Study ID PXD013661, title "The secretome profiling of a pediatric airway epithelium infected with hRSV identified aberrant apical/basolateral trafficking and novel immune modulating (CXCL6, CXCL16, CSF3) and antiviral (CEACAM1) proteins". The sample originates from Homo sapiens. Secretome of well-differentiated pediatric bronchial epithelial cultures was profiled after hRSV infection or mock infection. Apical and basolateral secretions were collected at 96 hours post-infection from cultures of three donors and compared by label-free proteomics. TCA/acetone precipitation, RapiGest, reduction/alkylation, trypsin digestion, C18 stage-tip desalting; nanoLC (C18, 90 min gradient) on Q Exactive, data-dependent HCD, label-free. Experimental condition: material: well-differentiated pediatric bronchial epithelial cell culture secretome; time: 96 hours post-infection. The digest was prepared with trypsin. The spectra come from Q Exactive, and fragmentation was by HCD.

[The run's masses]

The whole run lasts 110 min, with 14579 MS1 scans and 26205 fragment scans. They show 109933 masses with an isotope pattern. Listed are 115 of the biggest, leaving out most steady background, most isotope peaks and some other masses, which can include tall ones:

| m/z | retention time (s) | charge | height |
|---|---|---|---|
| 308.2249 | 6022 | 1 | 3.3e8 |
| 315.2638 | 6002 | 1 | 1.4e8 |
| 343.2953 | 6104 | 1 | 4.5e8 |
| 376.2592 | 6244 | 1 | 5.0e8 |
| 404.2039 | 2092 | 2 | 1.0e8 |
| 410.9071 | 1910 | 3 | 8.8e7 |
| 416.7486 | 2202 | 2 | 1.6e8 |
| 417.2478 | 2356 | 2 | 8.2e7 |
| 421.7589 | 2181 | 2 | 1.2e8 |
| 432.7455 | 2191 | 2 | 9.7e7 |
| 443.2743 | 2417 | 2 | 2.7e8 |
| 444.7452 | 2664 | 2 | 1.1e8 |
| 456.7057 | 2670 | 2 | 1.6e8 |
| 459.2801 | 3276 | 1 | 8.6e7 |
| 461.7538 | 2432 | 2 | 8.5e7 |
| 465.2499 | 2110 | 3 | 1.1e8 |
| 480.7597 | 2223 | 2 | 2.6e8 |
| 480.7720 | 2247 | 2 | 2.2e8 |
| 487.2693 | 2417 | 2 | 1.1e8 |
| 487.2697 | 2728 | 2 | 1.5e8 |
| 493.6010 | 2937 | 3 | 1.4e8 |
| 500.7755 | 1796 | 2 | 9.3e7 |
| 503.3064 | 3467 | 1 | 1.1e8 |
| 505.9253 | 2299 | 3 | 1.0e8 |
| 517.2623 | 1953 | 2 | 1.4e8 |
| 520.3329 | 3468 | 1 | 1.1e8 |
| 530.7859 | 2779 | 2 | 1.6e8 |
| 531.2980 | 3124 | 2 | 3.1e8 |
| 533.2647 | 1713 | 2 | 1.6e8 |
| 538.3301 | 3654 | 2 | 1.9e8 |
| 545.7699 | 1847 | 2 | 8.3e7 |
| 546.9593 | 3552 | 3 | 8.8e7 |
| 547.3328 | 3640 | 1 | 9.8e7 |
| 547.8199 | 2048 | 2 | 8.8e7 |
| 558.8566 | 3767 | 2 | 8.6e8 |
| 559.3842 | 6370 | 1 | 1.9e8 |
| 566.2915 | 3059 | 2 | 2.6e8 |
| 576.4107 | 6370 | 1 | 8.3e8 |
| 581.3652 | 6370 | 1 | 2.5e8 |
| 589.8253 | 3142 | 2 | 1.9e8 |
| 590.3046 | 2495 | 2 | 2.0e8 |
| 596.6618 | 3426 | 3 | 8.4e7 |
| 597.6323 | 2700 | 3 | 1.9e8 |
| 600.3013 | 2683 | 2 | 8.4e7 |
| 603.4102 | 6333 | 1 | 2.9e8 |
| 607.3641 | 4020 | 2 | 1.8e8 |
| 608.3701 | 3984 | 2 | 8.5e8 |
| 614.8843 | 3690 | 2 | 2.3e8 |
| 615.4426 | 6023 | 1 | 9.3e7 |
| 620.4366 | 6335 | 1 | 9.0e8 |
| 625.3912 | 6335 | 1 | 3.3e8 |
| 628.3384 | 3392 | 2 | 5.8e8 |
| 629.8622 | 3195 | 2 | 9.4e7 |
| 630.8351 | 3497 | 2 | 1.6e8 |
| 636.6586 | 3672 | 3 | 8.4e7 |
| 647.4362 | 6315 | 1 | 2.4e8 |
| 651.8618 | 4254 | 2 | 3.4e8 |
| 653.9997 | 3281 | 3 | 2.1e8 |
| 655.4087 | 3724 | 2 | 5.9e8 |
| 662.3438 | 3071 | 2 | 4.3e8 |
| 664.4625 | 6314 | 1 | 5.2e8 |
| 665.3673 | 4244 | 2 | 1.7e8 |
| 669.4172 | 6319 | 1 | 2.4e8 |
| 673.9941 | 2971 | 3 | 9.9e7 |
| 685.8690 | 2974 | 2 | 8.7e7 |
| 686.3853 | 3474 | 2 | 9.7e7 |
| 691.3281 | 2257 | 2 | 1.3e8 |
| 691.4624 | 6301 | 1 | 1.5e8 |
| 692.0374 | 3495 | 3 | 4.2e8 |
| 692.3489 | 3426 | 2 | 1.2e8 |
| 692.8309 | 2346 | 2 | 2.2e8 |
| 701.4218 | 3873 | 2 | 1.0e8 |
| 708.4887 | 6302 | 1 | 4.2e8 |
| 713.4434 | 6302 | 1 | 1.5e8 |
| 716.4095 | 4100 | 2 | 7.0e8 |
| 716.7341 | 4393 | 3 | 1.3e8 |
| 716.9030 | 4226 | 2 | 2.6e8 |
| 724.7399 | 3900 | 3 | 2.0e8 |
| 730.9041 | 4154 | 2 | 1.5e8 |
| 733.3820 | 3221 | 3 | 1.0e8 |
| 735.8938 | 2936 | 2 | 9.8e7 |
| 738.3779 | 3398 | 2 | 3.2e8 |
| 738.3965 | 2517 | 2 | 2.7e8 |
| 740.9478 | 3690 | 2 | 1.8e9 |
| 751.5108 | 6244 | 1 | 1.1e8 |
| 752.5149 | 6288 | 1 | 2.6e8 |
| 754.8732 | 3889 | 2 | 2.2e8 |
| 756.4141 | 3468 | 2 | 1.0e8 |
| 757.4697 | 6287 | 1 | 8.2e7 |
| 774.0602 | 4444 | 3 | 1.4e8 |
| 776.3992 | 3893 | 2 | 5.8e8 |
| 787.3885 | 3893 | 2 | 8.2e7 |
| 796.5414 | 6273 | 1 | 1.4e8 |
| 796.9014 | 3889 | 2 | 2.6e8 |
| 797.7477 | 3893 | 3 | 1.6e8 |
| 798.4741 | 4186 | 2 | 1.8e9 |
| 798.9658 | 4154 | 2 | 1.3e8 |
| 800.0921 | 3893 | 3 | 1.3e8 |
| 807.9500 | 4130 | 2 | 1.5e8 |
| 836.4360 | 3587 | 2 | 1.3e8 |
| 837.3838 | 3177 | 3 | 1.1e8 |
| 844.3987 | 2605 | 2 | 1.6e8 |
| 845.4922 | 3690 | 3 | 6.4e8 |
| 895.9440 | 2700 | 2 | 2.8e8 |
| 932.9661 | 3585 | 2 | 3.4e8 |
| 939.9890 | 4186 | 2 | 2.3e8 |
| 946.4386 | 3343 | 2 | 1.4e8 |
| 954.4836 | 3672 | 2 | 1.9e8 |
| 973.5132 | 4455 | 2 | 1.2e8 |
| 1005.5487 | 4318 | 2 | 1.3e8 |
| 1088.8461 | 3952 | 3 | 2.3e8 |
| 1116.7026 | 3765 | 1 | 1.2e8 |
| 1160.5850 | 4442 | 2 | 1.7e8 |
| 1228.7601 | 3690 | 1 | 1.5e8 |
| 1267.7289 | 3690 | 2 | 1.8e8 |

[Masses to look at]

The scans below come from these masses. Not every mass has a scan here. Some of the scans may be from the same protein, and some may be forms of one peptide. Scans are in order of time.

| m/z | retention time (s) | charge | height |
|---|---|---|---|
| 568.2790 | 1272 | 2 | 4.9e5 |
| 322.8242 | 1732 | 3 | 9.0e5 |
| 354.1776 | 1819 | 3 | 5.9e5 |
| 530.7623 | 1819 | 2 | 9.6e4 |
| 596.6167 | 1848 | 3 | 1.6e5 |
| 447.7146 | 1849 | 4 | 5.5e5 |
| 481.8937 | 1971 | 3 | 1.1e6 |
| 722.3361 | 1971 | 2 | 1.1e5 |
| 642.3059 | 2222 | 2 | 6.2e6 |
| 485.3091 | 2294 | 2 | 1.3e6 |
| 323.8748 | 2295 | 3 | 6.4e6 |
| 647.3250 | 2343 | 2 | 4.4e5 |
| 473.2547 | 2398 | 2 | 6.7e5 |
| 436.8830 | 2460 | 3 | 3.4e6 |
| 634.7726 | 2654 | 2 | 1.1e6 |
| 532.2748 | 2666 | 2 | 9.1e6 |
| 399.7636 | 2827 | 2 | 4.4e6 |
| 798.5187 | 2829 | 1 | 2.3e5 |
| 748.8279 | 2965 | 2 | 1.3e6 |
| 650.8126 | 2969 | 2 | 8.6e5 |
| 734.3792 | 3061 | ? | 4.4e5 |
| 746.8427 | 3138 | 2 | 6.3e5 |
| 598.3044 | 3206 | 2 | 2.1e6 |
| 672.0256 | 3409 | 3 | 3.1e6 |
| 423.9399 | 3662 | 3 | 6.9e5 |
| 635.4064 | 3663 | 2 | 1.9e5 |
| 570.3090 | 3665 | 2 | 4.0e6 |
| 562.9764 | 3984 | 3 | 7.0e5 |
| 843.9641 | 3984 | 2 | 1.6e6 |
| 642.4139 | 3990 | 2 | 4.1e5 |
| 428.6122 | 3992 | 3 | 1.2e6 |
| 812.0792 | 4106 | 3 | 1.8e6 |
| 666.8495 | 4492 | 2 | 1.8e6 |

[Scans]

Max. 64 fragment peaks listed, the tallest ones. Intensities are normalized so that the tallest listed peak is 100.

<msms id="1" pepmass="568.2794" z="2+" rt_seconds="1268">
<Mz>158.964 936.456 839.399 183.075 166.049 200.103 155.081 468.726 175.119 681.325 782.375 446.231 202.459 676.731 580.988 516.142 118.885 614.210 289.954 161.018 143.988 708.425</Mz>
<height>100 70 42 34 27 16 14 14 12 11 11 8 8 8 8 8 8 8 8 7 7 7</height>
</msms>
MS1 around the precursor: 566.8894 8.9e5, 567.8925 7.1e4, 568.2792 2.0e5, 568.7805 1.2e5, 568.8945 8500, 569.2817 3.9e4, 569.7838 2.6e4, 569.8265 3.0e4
Proposed peptides:
* AQPGTTNYQR (confidence 0.99)
Marked peaks: 155.081 int. PG | 175.119 y1 | 183.075 b2-NH3 | 200.103 b2 | 468.726 y8^2 | 681.325 y5 | 782.375 y6 | 839.399 y7 | 936.456 y8

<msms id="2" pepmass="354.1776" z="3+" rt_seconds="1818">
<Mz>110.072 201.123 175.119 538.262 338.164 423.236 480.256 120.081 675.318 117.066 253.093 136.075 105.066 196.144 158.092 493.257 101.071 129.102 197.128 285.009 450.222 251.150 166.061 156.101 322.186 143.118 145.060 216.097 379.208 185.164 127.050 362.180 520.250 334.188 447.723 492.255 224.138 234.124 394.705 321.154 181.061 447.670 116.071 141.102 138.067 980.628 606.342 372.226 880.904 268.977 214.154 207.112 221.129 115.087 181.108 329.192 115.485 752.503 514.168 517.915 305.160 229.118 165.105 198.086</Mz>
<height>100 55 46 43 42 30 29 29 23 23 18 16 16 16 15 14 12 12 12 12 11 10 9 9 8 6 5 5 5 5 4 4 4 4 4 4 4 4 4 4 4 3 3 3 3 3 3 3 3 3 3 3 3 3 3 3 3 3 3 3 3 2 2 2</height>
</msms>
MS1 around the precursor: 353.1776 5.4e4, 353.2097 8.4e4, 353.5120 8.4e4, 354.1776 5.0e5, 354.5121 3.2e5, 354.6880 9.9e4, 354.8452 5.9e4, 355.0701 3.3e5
Proposed peptides:
* GSQLHDTFR (confidence 0.99)
Marked peaks: 101.071 Q immonium | 110.072 H immonium | 117.066 a2 | 120.081 F immonium | 127.050 b2-H2O | 145.060 b2 | 158.092 y1-NH3 | 175.119 y1 | 198.086 int. SQ-H2O | 216.097 int. SQ | 251.150 int. LH | 253.093 int. HD | 305.160 y2-NH3 | 322.186 y2 | 338.164 y5^2 | 379.208 int. QLH | 394.705 y6^2 | 423.236 y3 | 450.222 y7-NH3^2 | 520.250 y4-H2O | 538.262 y4 | 675.318 y5

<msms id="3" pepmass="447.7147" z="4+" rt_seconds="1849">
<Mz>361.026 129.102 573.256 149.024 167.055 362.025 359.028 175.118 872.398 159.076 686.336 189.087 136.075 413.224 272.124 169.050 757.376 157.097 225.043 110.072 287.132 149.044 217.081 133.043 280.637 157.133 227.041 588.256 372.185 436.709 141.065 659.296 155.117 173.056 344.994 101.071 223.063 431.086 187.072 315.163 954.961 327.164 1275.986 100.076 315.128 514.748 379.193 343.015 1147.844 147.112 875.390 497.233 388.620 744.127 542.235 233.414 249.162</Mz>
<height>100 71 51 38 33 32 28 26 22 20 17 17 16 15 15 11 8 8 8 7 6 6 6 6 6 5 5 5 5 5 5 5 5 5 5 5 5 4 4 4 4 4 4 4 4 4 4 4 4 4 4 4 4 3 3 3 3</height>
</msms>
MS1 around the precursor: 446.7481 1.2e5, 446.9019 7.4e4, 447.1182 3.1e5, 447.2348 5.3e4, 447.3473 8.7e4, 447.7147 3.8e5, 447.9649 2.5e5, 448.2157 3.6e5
Proposed peptides:
* SEKDGAATGVDAIC[Carbamidomethyl]THR (confidence 0.99)
Marked peaks: 110.072 H immonium | 133.043 C(cam) immonium | 175.118 y1 | 189.087 a2 | 217.081 b2 | 272.124 int. GVD | 287.132 y4^2 | 315.128 int. DGAA | 327.164 b3-H2O | 372.185 int. KDGA | 379.193 y6^2 | 413.224 y3 | 436.709 y7^2 | 514.748 y9^2 | 573.256 y4 | 588.256 b6 | 659.296 b7 | 686.336 y5 | 757.376 y6 | 872.398 y7

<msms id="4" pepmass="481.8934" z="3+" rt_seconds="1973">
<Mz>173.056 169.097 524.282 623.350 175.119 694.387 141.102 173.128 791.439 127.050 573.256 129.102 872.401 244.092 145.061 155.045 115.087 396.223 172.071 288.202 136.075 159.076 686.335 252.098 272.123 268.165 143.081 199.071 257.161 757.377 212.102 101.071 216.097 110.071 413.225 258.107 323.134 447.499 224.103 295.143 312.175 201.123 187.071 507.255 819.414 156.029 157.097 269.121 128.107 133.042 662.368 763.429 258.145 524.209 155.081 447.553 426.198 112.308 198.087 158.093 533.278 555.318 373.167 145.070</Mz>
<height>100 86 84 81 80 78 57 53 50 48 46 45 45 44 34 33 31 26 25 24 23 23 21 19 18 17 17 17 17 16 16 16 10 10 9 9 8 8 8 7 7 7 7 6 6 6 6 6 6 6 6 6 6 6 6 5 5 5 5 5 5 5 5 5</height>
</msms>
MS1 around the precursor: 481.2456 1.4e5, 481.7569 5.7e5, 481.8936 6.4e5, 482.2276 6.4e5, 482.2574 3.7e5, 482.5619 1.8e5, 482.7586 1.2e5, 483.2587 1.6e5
Compared with scan 3, this peptide measures about 344.17 Da lighter. The peaks in common include scan 3's y1, y3, y4, y5, y6 and y7. Shifted by that mass: scan 3's b6 to 244.092 (b3 here).
Proposed peptides:
* DGAATGVDAIC[Carbamidomethyl]THR (confidence 0.99)
Marked peaks: 110.071 H immonium | 133.042 C(cam) immonium | 145.061 a2 | 155.045 b2-H2O | 158.093 y1-NH3 | 173.056 b2 | 175.119 y1 | 216.097 a3 | 244.092 b3 | 258.145 int. TGV | 272.123 int. GVD | 312.175 y2 | 413.225 y3 | 573.256 y4 | 686.335 y5 | 757.377 y6 | 872.401 y7
Probable co-eluting peptide: GNPAVSYVR (2+, m/z 481.76): 172.071 b2 | 269.121 b3 | 524.282 y4 | 623.350 y5 | 694.387 y6 | 791.439 y7

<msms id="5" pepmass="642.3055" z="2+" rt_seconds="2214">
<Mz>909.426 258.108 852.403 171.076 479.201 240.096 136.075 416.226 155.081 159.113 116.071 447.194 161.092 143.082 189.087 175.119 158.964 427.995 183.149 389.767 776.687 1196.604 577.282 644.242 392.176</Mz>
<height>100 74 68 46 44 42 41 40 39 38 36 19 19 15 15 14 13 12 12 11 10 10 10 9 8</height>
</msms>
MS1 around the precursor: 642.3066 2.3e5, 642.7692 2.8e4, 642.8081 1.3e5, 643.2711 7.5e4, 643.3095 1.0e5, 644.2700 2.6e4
Proposed peptides:
* STSVGPLYSGC[Carbamidomethyl]R (confidence 0.99)
Marked peaks: 136.075 Y immonium | 155.081 int. GP | 161.092 a2 | 171.076 b2-H2O | 175.119 y1 | 189.087 b2 | 258.108 b3-H2O | 392.176 y3 | 479.201 y4 | 852.403 y7 | 909.426 y8

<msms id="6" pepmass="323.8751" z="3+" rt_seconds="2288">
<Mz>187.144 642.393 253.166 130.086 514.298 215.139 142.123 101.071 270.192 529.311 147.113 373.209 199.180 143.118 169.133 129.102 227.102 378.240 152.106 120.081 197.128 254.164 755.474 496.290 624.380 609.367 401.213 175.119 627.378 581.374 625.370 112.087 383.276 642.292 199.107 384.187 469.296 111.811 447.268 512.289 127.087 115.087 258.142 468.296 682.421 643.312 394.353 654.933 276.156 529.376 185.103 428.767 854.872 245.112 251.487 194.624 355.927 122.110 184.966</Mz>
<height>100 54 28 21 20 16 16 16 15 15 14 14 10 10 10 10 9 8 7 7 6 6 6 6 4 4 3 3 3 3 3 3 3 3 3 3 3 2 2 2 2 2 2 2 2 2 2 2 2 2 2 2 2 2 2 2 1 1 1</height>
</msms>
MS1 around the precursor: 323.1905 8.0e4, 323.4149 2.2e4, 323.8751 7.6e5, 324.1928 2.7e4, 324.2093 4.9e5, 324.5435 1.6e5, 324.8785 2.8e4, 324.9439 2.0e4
Proposed peptides:
* LTLLRPEK (confidence 0.99)
Marked peaks: 112.087 R-NH3 immonium | 129.102 y1-H2O | 130.086 y1-NH3 | 147.113 y1 | 187.144 a2 | 197.128 b2-H2O | 199.107 int. PE-CO | 215.139 b2 | 227.102 int. PE | 258.142 y2-H2O | 270.192 int. LR | 276.156 y2 | 373.209 y3 | 378.240 y6^2 | 383.276 int. LLR | 428.767 y7^2 | 496.290 int. LRPE | 512.289 y4-NH3 | 529.311 y4 | 624.380 y5-H2O | 625.370 y5-NH3 | 642.393 y5 | 755.474 y6

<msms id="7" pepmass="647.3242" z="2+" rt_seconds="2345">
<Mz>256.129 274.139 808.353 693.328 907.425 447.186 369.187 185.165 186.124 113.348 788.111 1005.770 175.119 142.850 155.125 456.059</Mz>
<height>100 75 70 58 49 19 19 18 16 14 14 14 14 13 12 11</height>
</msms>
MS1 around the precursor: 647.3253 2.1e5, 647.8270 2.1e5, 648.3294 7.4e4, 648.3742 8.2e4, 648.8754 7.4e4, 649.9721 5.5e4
Proposed peptides:
* SSVLVDGYSPNR (confidence 0.90)
Marked peaks: 175.119 y1 | 256.129 b3-H2O | 274.139 b3 | 369.187 y3-NH3 | 693.328 y6 | 808.353 y7 | 907.425 y8

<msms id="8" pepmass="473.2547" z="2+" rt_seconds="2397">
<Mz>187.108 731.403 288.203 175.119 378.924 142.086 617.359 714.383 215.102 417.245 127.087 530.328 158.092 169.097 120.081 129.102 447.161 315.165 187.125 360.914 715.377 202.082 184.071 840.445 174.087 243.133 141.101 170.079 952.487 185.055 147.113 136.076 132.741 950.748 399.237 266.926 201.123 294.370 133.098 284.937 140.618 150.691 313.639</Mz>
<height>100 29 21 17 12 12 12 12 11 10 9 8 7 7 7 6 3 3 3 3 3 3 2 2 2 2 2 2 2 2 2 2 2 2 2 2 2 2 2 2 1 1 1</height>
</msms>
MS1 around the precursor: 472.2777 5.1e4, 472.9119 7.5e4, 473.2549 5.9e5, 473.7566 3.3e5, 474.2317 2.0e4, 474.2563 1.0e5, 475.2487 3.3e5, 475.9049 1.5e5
Proposed peptides:
* DVNSIELR (confidence 0.99)
Marked peaks: 158.092 y1-NH3 | 174.087 int. NS-CO | 175.119 y1 | 184.071 int. NS-H2O | 187.108 a2 | 201.123 int. SI | 202.082 int. NS | 215.102 b2 | 243.133 int. IE | 288.203 y2 | 315.165 int. NSI | 399.237 y3-H2O | 417.245 y3 | 530.328 y4 | 617.359 y5 | 714.383 y6-NH3 | 731.403 y6

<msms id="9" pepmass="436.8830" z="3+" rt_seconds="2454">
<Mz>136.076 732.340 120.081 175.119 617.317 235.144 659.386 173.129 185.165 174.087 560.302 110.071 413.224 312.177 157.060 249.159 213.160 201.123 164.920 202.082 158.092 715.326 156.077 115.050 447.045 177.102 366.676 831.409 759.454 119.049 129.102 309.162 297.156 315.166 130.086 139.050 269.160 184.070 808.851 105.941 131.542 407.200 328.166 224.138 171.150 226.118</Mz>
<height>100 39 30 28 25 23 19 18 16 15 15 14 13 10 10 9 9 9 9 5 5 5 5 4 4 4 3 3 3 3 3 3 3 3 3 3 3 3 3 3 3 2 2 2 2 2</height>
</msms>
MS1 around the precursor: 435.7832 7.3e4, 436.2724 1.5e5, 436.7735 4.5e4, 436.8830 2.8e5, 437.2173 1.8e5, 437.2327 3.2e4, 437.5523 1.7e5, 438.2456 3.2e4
Proposed peptides:
* DSLYVNGFTHR (confidence 0.98)
Marked peaks: 110.071 H immonium | 120.081 F immonium | 136.076 Y immonium | 158.092 y1-NH3 | 173.129 int. SL-CO | 175.119 y1 | 201.123 int. SL | 309.162 y5^2 | 312.177 y2 | 407.200 y7-NH3^2 | 413.224 y3 | 560.302 y4 | 617.317 y5

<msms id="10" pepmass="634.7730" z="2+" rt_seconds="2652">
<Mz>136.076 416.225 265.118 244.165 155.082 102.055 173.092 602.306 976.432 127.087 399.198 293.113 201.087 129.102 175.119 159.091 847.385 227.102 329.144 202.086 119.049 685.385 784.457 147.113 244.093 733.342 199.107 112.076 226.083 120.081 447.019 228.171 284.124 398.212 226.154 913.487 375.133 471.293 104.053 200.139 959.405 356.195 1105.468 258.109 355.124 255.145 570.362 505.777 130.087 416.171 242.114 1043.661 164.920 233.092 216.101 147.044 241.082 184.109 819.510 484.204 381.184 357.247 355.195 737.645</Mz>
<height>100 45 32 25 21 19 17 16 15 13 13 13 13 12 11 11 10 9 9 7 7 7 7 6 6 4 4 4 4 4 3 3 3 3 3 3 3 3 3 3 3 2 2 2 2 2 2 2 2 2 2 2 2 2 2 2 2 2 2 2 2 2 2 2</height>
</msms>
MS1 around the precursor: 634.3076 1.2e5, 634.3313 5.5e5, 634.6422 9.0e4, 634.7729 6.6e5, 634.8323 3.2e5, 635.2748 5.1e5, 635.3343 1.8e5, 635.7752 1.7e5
Proposed peptides:
* YEENMWPGSR (confidence 0.99)
Marked peaks: 102.055 E immonium | 104.053 M immonium | 127.087 int. PG-CO | 136.076 Y immonium | 155.082 int. PG | 159.091 W immonium | 175.119 y1 | 226.083 int. EN-H2O | 242.114 int. PGS | 244.093 int. EN | 265.118 a2 | 293.113 b2 | 375.133 int. ENM | 398.212 y4-H2O | 399.198 y4-NH3 | 416.225 y4 | 602.306 y5 | 733.342 y6 | 847.385 y7 | 959.405 y8-NH3 | 976.432 y8 | 1105.468 y9
Probable co-eluting peptide: AEGPEVDVNLPK (2+, m/z 634.33): 147.113 y1 | 201.087 b2 | 244.165 y2 | 258.109 b3 | 357.247 y3 | 471.293 y4 | 484.204 b5 | 570.362 y5 | 685.385 y6 | 784.457 y7

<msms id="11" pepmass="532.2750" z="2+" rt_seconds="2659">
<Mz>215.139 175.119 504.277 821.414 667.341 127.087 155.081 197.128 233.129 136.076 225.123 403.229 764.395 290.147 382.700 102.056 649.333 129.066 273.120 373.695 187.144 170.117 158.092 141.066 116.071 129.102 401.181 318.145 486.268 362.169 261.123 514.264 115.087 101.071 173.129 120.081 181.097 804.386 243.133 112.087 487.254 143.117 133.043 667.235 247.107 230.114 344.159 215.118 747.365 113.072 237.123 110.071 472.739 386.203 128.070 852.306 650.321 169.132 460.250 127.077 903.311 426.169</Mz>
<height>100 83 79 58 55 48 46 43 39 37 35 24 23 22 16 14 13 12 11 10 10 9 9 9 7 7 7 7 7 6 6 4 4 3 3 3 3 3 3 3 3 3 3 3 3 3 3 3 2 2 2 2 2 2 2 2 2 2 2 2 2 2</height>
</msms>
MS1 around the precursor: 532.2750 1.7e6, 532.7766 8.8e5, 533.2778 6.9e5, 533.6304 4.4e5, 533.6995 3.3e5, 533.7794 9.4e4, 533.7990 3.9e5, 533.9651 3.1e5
Proposed peptides:
* ELGPYTLDR (confidence 0.99)
Marked peaks: 102.056 a1 | 112.087 R-NH3 immonium | 127.087 int. GP-CO | 136.076 Y immonium | 155.081 int. GP | 158.092 y1-NH3 | 175.119 y1 | 215.139 a2 | 225.123 b2-H2O | 233.129 int. PY-CO | 243.133 b2 | 261.123 int. PY | 273.120 y2-NH3 | 290.147 y2 | 318.145 int. GPY | 344.159 int. PYT-H2O | 362.169 int. PYT | 373.695 y6-H2O^2 | 382.700 y6^2 | 386.203 y3-NH3 | 403.229 y3 | 486.268 y4-H2O | 487.254 y4-NH3 | 504.277 y4 | 649.333 y5-H2O | 667.341 y5 | 747.365 y6-NH3 | 764.395 y6 | 804.386 y7-NH3 | 821.414 y7

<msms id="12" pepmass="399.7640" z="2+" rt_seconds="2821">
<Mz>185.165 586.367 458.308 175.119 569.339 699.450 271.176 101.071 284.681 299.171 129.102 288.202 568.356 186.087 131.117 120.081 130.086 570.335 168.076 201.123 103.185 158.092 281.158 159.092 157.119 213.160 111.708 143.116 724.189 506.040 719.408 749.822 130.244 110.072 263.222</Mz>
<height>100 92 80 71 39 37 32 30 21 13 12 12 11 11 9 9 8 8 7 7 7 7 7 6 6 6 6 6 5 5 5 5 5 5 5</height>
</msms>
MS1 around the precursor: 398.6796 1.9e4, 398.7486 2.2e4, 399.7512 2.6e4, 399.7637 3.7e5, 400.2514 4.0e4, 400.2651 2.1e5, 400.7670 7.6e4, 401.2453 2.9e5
Proposed peptides:
* VLQGLLR (confidence 0.99)
Marked peaks: 101.071 Q immonium | 158.092 y1-NH3 | 175.119 y1 | 185.165 a2 | 186.087 int. QG | 213.160 b2 | 271.176 y2-NH3 | 288.202 y2 | 299.171 int. LQG | 458.308 y4 | 569.339 y5-NH3 | 586.367 y5 | 699.450 y6

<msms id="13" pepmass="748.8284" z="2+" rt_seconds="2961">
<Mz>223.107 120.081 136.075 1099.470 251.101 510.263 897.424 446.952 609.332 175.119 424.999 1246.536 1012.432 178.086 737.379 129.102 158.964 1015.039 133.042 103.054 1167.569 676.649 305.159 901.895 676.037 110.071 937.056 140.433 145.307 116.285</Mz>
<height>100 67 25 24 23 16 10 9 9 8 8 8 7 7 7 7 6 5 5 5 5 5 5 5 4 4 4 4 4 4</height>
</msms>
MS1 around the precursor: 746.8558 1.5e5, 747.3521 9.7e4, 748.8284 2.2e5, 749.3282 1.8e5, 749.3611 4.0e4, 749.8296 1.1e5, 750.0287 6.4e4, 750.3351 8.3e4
Proposed peptides:
* SYFSDC[Carbamidomethyl]QVSTFR (confidence 0.99)
Marked peaks: 120.081 F immonium | 133.042 C(cam) immonium | 136.075 Y immonium | 175.119 y1 | 223.107 a2 | 251.101 b2 | 305.159 y2-NH3 | 510.263 y4 | 609.332 y5 | 737.379 y6 | 897.424 y7 | 1012.432 y8 | 1099.470 y9 | 1246.536 y10

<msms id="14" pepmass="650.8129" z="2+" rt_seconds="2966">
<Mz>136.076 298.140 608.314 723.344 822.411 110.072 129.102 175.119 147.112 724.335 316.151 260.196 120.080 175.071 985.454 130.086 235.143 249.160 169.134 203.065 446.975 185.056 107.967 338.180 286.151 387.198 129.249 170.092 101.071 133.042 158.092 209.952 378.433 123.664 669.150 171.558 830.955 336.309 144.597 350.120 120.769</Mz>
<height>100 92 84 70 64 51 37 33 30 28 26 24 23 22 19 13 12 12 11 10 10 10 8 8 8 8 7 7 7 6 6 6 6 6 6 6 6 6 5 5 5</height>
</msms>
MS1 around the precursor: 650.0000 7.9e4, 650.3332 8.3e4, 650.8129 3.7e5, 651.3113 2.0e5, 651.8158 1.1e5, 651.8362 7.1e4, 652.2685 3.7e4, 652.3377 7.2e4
Proposed peptides:
* DSLYVN[Deamidated]GFTQR (confidence 0.99)
Marked peaks: 101.071 Q immonium | 120.080 F immonium | 136.076 Y immonium | 158.092 y1-NH3 | 175.071 a2 | 175.119 y1 | 185.056 b2-H2O | 203.065 b2 | 286.151 y2-NH3 | 298.140 b3-H2O | 316.151 b3 | 387.198 y3-NH3 | 608.314 y5 | 723.344 y6 | 822.411 y7 | 985.454 y8

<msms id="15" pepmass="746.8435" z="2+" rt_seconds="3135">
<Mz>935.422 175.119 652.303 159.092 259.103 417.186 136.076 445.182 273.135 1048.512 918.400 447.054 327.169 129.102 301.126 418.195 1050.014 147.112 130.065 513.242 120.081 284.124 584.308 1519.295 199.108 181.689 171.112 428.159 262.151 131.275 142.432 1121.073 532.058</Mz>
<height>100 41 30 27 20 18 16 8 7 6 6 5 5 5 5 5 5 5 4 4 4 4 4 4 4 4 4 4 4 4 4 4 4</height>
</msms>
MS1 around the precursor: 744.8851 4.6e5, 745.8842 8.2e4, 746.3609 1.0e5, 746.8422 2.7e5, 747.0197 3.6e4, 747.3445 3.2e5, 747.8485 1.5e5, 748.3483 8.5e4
Proposed peptides:
* GSNWIPADSFQDR (confidence 0.90)
Marked peaks: 120.081 F immonium | 159.092 W immonium | 175.119 y1 | 259.103 b3 | 284.124 int. PAD | 417.186 a4 | 428.159 b4-NH3 | 445.182 b4 | 652.303 y5 | 918.400 y8-NH3 | 935.422 y8 | 1048.512 y9

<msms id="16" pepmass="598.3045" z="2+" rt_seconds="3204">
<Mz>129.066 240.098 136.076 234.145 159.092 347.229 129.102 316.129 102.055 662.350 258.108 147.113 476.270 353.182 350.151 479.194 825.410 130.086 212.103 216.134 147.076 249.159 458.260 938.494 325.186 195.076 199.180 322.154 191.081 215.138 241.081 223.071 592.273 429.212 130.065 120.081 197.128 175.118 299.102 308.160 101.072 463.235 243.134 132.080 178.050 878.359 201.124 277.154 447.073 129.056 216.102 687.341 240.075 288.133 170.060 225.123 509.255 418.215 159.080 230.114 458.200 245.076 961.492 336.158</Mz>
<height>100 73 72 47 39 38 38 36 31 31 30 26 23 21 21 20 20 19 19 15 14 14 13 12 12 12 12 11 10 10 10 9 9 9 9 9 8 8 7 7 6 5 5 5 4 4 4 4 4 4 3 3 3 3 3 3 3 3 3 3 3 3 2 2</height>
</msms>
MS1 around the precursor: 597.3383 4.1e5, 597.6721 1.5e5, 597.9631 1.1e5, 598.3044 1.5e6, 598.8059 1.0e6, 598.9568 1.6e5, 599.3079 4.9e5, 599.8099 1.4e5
Proposed peptides:
* EQLYWELSK (confidence 0.99)
Marked peaks: 101.072 Q immonium | 102.055 a1 | 129.102 y1-H2O | 130.086 y1-NH3 | 136.076 Y immonium | 147.113 y1 | 159.092 W immonium | 201.124 int. LS | 215.138 int. EL-CO | 216.134 y2-H2O | 225.123 int. EL-H2O | 230.114 a2 | 234.145 y2 | 240.098 b2-H2O | 241.081 b2-NH3 | 243.134 int. EL | 249.159 int. LY-CO | 258.108 b2 | 277.154 int. LY | 288.133 int. WE-CO | 316.129 int. WE | 322.154 int. YW-CO | 347.229 y3 | 350.151 int. YW | 353.182 b3-H2O | 429.212 int. WEL | 458.260 y4-H2O | 463.235 int. LYW | 476.270 y4 | 479.194 int. YWE | 592.273 int. LYWE | 662.350 y5 | 825.410 y6 | 938.494 y7

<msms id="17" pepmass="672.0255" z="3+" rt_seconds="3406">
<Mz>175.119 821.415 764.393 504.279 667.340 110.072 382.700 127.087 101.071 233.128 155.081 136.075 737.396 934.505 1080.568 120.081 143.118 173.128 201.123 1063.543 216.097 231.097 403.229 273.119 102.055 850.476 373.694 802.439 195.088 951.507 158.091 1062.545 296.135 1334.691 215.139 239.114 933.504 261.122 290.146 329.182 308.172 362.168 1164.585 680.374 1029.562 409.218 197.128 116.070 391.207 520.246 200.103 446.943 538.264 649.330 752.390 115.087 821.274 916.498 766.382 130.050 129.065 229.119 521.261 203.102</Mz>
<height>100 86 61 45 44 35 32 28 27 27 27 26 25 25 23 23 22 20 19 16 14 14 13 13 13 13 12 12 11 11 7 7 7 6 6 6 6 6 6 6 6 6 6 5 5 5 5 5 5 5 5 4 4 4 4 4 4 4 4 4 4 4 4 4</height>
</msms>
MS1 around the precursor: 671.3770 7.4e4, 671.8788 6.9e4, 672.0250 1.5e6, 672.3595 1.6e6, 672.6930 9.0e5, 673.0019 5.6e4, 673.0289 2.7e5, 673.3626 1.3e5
Compared with scan 11, this peptide measures about 950.52 Da heavier. The peaks in common include that scan's y1, y2, y3, y4, y5, y6, y6^2 and y7.
Proposed peptides:
* LSQLTHGITELGPYTLDR (confidence 0.99)
Marked peaks: 101.071 Q immonium | 102.055 E immonium | 110.072 H immonium | 127.087 int. GP-CO | 136.075 Y immonium | 155.081 int. GP | 158.091 y1-NH3 | 173.128 a2 | 175.119 y1 | 195.088 int. HG | 197.128 int. LT-H2O | 201.123 b2 | 203.102 int. TE-CO | 215.139 int. LT | 216.097 int. SQ | 229.119 int. LD | 231.097 int. TE | 233.128 int. PY-CO | 239.114 int. TH | 261.122 int. PY | 273.119 y2-NH3 | 290.146 y2 | 296.135 int. THG | 308.172 int. HGI | 329.182 b3 | 362.168 int. PYT | 373.694 y6-H2O^2 | 382.700 y6^2 | 403.229 y3 | 409.218 int. LTHG | 504.279 y4 | 649.330 y5-H2O | 667.340 y5 | 680.374 b6 | 737.396 b7 | 764.393 y6 | 821.415 y7 | 850.476 b8 | 916.498 y8-H2O | 933.504 b9-H2O | 934.505 y8 | 1063.543 y9 | 1080.568 b10 | 1164.585 y10 | 1334.691 y12

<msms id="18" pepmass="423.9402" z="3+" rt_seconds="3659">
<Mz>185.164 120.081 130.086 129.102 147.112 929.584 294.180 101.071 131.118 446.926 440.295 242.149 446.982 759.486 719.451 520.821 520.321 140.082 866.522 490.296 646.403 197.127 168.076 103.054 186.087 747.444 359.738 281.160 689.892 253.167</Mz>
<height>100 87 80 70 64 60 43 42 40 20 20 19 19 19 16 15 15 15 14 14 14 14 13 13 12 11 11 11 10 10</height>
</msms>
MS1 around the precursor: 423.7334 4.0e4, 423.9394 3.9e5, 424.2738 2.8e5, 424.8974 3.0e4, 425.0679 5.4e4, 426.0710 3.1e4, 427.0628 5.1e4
Relative to scan 12, this peptide measures about 471.29 Da heavier. Moved by the same mass: that scan's y1 to 646.403 (y5 here), y2 to 759.486 (y6 here), y4 to 929.584 (y8 here).
Proposed peptides:
* VLQGLLRPVFK (confidence 0.99)
Marked peaks: 101.071 Q immonium | 120.081 F immonium | 129.102 y1-H2O | 130.086 y1-NH3 | 147.112 y1 | 185.164 a2 | 186.087 int. QG | 197.127 y3^2 | 242.149 int. LQ | 294.180 y2 | 440.295 int. GLLR | 490.296 y4 | 520.821 y9-NH3^2 | 646.403 y5 | 759.486 y6 | 929.584 y8

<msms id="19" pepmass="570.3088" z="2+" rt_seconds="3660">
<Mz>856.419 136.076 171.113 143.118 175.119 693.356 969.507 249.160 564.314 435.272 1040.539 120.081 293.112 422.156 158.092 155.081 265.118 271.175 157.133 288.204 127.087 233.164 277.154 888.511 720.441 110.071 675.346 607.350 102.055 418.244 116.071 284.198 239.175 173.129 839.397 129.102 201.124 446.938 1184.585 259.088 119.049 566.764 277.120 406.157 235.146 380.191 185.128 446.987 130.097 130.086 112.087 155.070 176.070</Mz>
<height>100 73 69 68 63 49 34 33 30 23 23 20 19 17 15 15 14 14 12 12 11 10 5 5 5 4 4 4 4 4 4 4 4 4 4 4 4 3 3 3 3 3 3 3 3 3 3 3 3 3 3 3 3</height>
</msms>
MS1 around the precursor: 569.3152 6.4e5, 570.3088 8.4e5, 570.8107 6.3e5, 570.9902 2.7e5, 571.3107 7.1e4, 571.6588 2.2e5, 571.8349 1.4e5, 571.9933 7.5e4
Proposed peptides:
* VAIYEEFLR (confidence 0.99)
Marked peaks: 102.055 E immonium | 112.087 R-NH3 immonium | 120.081 F immonium | 136.076 Y immonium | 143.118 a2 | 157.133 int. AI-CO | 158.092 y1-NH3 | 171.113 b2 | 175.119 y1 | 185.128 int. AI | 249.160 int. IY-CO | 265.118 int. YE-CO | 271.175 y2-NH3 | 277.120 int. EF | 277.154 int. IY | 284.198 b3 | 288.204 y2 | 293.112 int. YE | 418.244 y3-NH3 | 422.156 int. YEE | 435.272 y3 | 564.314 y4 | 675.346 y5-H2O | 693.356 y5 | 839.397 y6-NH3 | 856.419 y6 | 969.507 y7 | 1040.539 y8

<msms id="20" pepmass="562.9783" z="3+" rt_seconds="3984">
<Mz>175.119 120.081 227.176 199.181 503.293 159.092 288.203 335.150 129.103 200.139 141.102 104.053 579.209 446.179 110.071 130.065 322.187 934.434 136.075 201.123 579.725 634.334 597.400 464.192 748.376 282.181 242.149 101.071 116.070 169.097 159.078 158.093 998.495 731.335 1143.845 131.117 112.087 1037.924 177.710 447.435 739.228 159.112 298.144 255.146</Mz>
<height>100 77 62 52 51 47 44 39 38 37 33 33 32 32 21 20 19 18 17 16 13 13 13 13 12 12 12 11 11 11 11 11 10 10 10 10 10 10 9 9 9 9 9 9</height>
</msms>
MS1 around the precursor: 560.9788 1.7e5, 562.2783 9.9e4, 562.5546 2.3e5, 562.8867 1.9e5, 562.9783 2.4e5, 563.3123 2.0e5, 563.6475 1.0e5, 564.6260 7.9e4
Proposed peptides:
* LLLQSVVDANMNTLR (confidence 0.99)
Marked peaks: 101.071 Q immonium | 104.053 M immonium | 112.087 R-NH3 immonium | 158.093 y1-NH3 | 175.119 y1 | 199.181 a2 | 227.176 b2 | 288.203 y2 | 503.293 y4 | 634.334 y5 | 748.376 y6 | 934.434 y8

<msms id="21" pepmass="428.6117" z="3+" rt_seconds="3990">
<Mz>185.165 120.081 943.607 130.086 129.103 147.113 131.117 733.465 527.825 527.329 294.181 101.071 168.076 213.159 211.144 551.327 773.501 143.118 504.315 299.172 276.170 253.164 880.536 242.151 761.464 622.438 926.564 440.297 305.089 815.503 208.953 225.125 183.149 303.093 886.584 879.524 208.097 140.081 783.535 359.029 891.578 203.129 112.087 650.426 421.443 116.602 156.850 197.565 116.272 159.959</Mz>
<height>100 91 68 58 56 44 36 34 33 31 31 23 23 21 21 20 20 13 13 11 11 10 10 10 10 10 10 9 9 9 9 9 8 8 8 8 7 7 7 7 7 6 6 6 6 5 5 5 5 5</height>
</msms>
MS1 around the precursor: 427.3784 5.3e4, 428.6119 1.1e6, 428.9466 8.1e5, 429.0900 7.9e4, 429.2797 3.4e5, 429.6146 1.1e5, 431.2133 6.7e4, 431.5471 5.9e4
Compared with scan 12, this peptide measures about 485.30 Da heavier. Shared peaks include that scan's b2. Shifted by that mass: that scan's y2 to 773.501 (y6 here), y4 to 943.607 (y8 here).
Proposed peptides:
* VLQGLLRPLFK (confidence 0.99)
Marked peaks: 101.071 Q immonium | 112.087 R-NH3 immonium | 120.081 F immonium | 129.103 y1-H2O | 130.086 y1-NH3 | 147.113 y1 | 183.149 int. PL-CO | 185.165 a2 | 211.144 int. PL | 213.159 b2 | 242.151 int. LQ | 276.170 y2-H2O | 294.181 y2 | 299.172 int. LQG | 440.297 int. GLLR | 504.315 y4 | 527.825 y9-NH3^2 | 773.501 y6 | 886.584 y7 | 943.607 y8

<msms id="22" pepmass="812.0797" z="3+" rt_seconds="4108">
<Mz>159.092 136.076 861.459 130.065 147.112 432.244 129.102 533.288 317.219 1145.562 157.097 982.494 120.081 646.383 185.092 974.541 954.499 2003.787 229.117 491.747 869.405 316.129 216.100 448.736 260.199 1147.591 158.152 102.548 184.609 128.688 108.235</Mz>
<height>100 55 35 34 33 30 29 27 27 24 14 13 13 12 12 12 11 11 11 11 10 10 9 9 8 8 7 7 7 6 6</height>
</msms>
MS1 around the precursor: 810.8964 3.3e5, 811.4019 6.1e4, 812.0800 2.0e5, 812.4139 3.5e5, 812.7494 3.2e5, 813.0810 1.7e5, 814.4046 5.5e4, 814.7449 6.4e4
Proposed peptides:
* SPGVDREQLYWELSQLTN[Deamidated]GIK (confidence 0.99)
Marked peaks: 129.102 y1-H2O | 136.076 Y immonium | 147.112 y1 | 157.097 a2 | 159.092 W immonium | 185.092 b2 | 216.100 int. SQ | 260.199 y2 | 316.129 int. WE | 317.219 y3 | 432.244 y4 | 491.747 b9^2 | 533.288 y5 | 646.383 y6 | 861.459 y8 | 869.405 b8 | 954.499 a9 | 974.541 y9 | 982.494 b9 | 1145.562 b10

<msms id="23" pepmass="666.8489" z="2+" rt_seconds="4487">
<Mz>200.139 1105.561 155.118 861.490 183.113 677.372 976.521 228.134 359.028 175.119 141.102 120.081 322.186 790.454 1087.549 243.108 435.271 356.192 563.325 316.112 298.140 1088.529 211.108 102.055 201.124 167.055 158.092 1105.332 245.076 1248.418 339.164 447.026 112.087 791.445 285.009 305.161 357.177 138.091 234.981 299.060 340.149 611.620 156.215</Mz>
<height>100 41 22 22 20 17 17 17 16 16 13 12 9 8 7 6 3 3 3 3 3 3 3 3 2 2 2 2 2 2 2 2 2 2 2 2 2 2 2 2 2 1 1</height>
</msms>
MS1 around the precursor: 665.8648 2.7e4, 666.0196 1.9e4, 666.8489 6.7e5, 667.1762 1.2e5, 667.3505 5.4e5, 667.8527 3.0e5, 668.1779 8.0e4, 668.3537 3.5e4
Proposed peptides:
* NIEDALNQLFR (confidence 0.99)
Marked peaks: 102.055 E immonium | 112.087 R-NH3 immonium | 120.081 F immonium | 158.092 y1-NH3 | 175.119 y1 | 200.139 a2 | 211.108 b2-NH3 | 228.134 b2 | 243.108 int. NQ | 245.076 int. ED | 305.161 y2-NH3 | 316.112 int. EDA | 322.186 y2 | 339.164 b3-H2O | 340.149 b3-NH3 | 356.192 int. LNQ | 357.177 b3 | 435.271 y3 | 563.325 y4 | 677.372 y5 | 790.454 y6 | 861.490 y7 | 976.521 y8 | 1087.549 y9-H2O | 1088.529 y9-NH3 | 1105.561 y9

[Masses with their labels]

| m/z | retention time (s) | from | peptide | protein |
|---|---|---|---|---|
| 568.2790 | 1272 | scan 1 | AQPGTTNYQR | MUC16 |
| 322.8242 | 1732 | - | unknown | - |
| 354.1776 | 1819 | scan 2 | GSQLHDTFR | MUC16 |
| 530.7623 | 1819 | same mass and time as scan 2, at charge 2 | GSQLHDTFR | MUC16 |
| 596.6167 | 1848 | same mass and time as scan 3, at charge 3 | SEKDGAATGVDAIC[Carbamidomethyl]THR | MUC16 |
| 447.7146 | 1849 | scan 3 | SEKDGAATGVDAIC[Carbamidomethyl]THR | MUC16 |
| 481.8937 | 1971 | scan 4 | DGAATGVDAIC[Carbamidomethyl]THR | MUC16 |
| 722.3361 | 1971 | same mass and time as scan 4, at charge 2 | DGAATGVDAIC[Carbamidomethyl]THR | MUC16 |
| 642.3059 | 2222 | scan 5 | STSVGPLYSGC[Carbamidomethyl]R | MUC16 |
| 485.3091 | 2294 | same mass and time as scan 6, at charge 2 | LTLLRPEK | MUC16 |
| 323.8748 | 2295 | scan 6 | LTLLRPEK | MUC16 |
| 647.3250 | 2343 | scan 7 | SSVLVDGYSPNR | MUC16 |
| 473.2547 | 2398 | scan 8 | DVNSIELR | MANBA |
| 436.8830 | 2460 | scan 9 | DSLYVNGFTHR | MUC16 |
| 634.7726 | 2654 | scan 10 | YEENMWPGSR | MUC16 |
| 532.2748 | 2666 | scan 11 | ELGPYTLDR | MUC16 |
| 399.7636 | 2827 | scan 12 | VLQGLLR | MUC16 (or a close relative) |
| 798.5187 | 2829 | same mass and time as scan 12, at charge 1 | VLQGLLR | MUC16 (or a close relative) |
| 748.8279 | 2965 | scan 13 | SYFSDC[Carbamidomethyl]QVSTFR | MUC16 |
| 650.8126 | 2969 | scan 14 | DSLYVN[Deamidated]GFTQR | MUC16 |
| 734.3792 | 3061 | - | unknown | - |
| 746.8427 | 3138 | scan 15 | GSNWIPADSFQDR | MANBA |
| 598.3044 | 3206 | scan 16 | EQLYWELSK | MUC16 |
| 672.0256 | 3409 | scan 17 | LSQLTHGITELGPYTLDR | MUC16 |
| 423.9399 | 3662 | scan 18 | VLQGLLRPVFK | MUC16 |
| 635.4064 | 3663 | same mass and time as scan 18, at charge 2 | VLQGLLRPVFK | MUC16 |
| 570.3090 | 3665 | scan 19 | VAIYEEFLR | MUC16 |
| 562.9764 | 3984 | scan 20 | LLLQSVVDANMNTLR | MANBA |
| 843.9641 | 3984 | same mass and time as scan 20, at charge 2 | LLLQSVVDANMNTLR | MANBA |
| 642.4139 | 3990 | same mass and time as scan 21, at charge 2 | VLQGLLRPLFK | MUC16 |
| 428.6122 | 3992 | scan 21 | VLQGLLRPLFK | MUC16 |
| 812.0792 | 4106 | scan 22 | SPGVDREQLYWELSQLTN[Deamidated]GIK | MUC16 |
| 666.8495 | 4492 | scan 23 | NIEDALNQLFR | MUC16 |

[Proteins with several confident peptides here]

- Scans 1, 2, 3, 4, 5, 6, 7, 9, 10, 11, 12, 13, 14, 16, 17, 18, 19, 21, 22 and 23: 20 peptides of Mucin-16 (MUC16, Q8WXI7). These scans cover residues 12175-12183, 12284-12305, 12316-12324, 12603-12619, 12624-12644, 13209-13220, 13277-13287, 13415-13432, 13510-13520, 13804-13813, 13821-13831, 13900-13910, 14240-14248, 14339-14348, 14352-14362, 14368-14379, 14405-14413 and 14429-14440 of its 14507 residues. 1 of the peptides could also come from a close relative.
- Scans 8, 15 and 20: 3 peptides of Beta-mannosidase (MANBA, O00462). These scans cover residues 136-143, 354-366 and 374-388 of its 879 residues.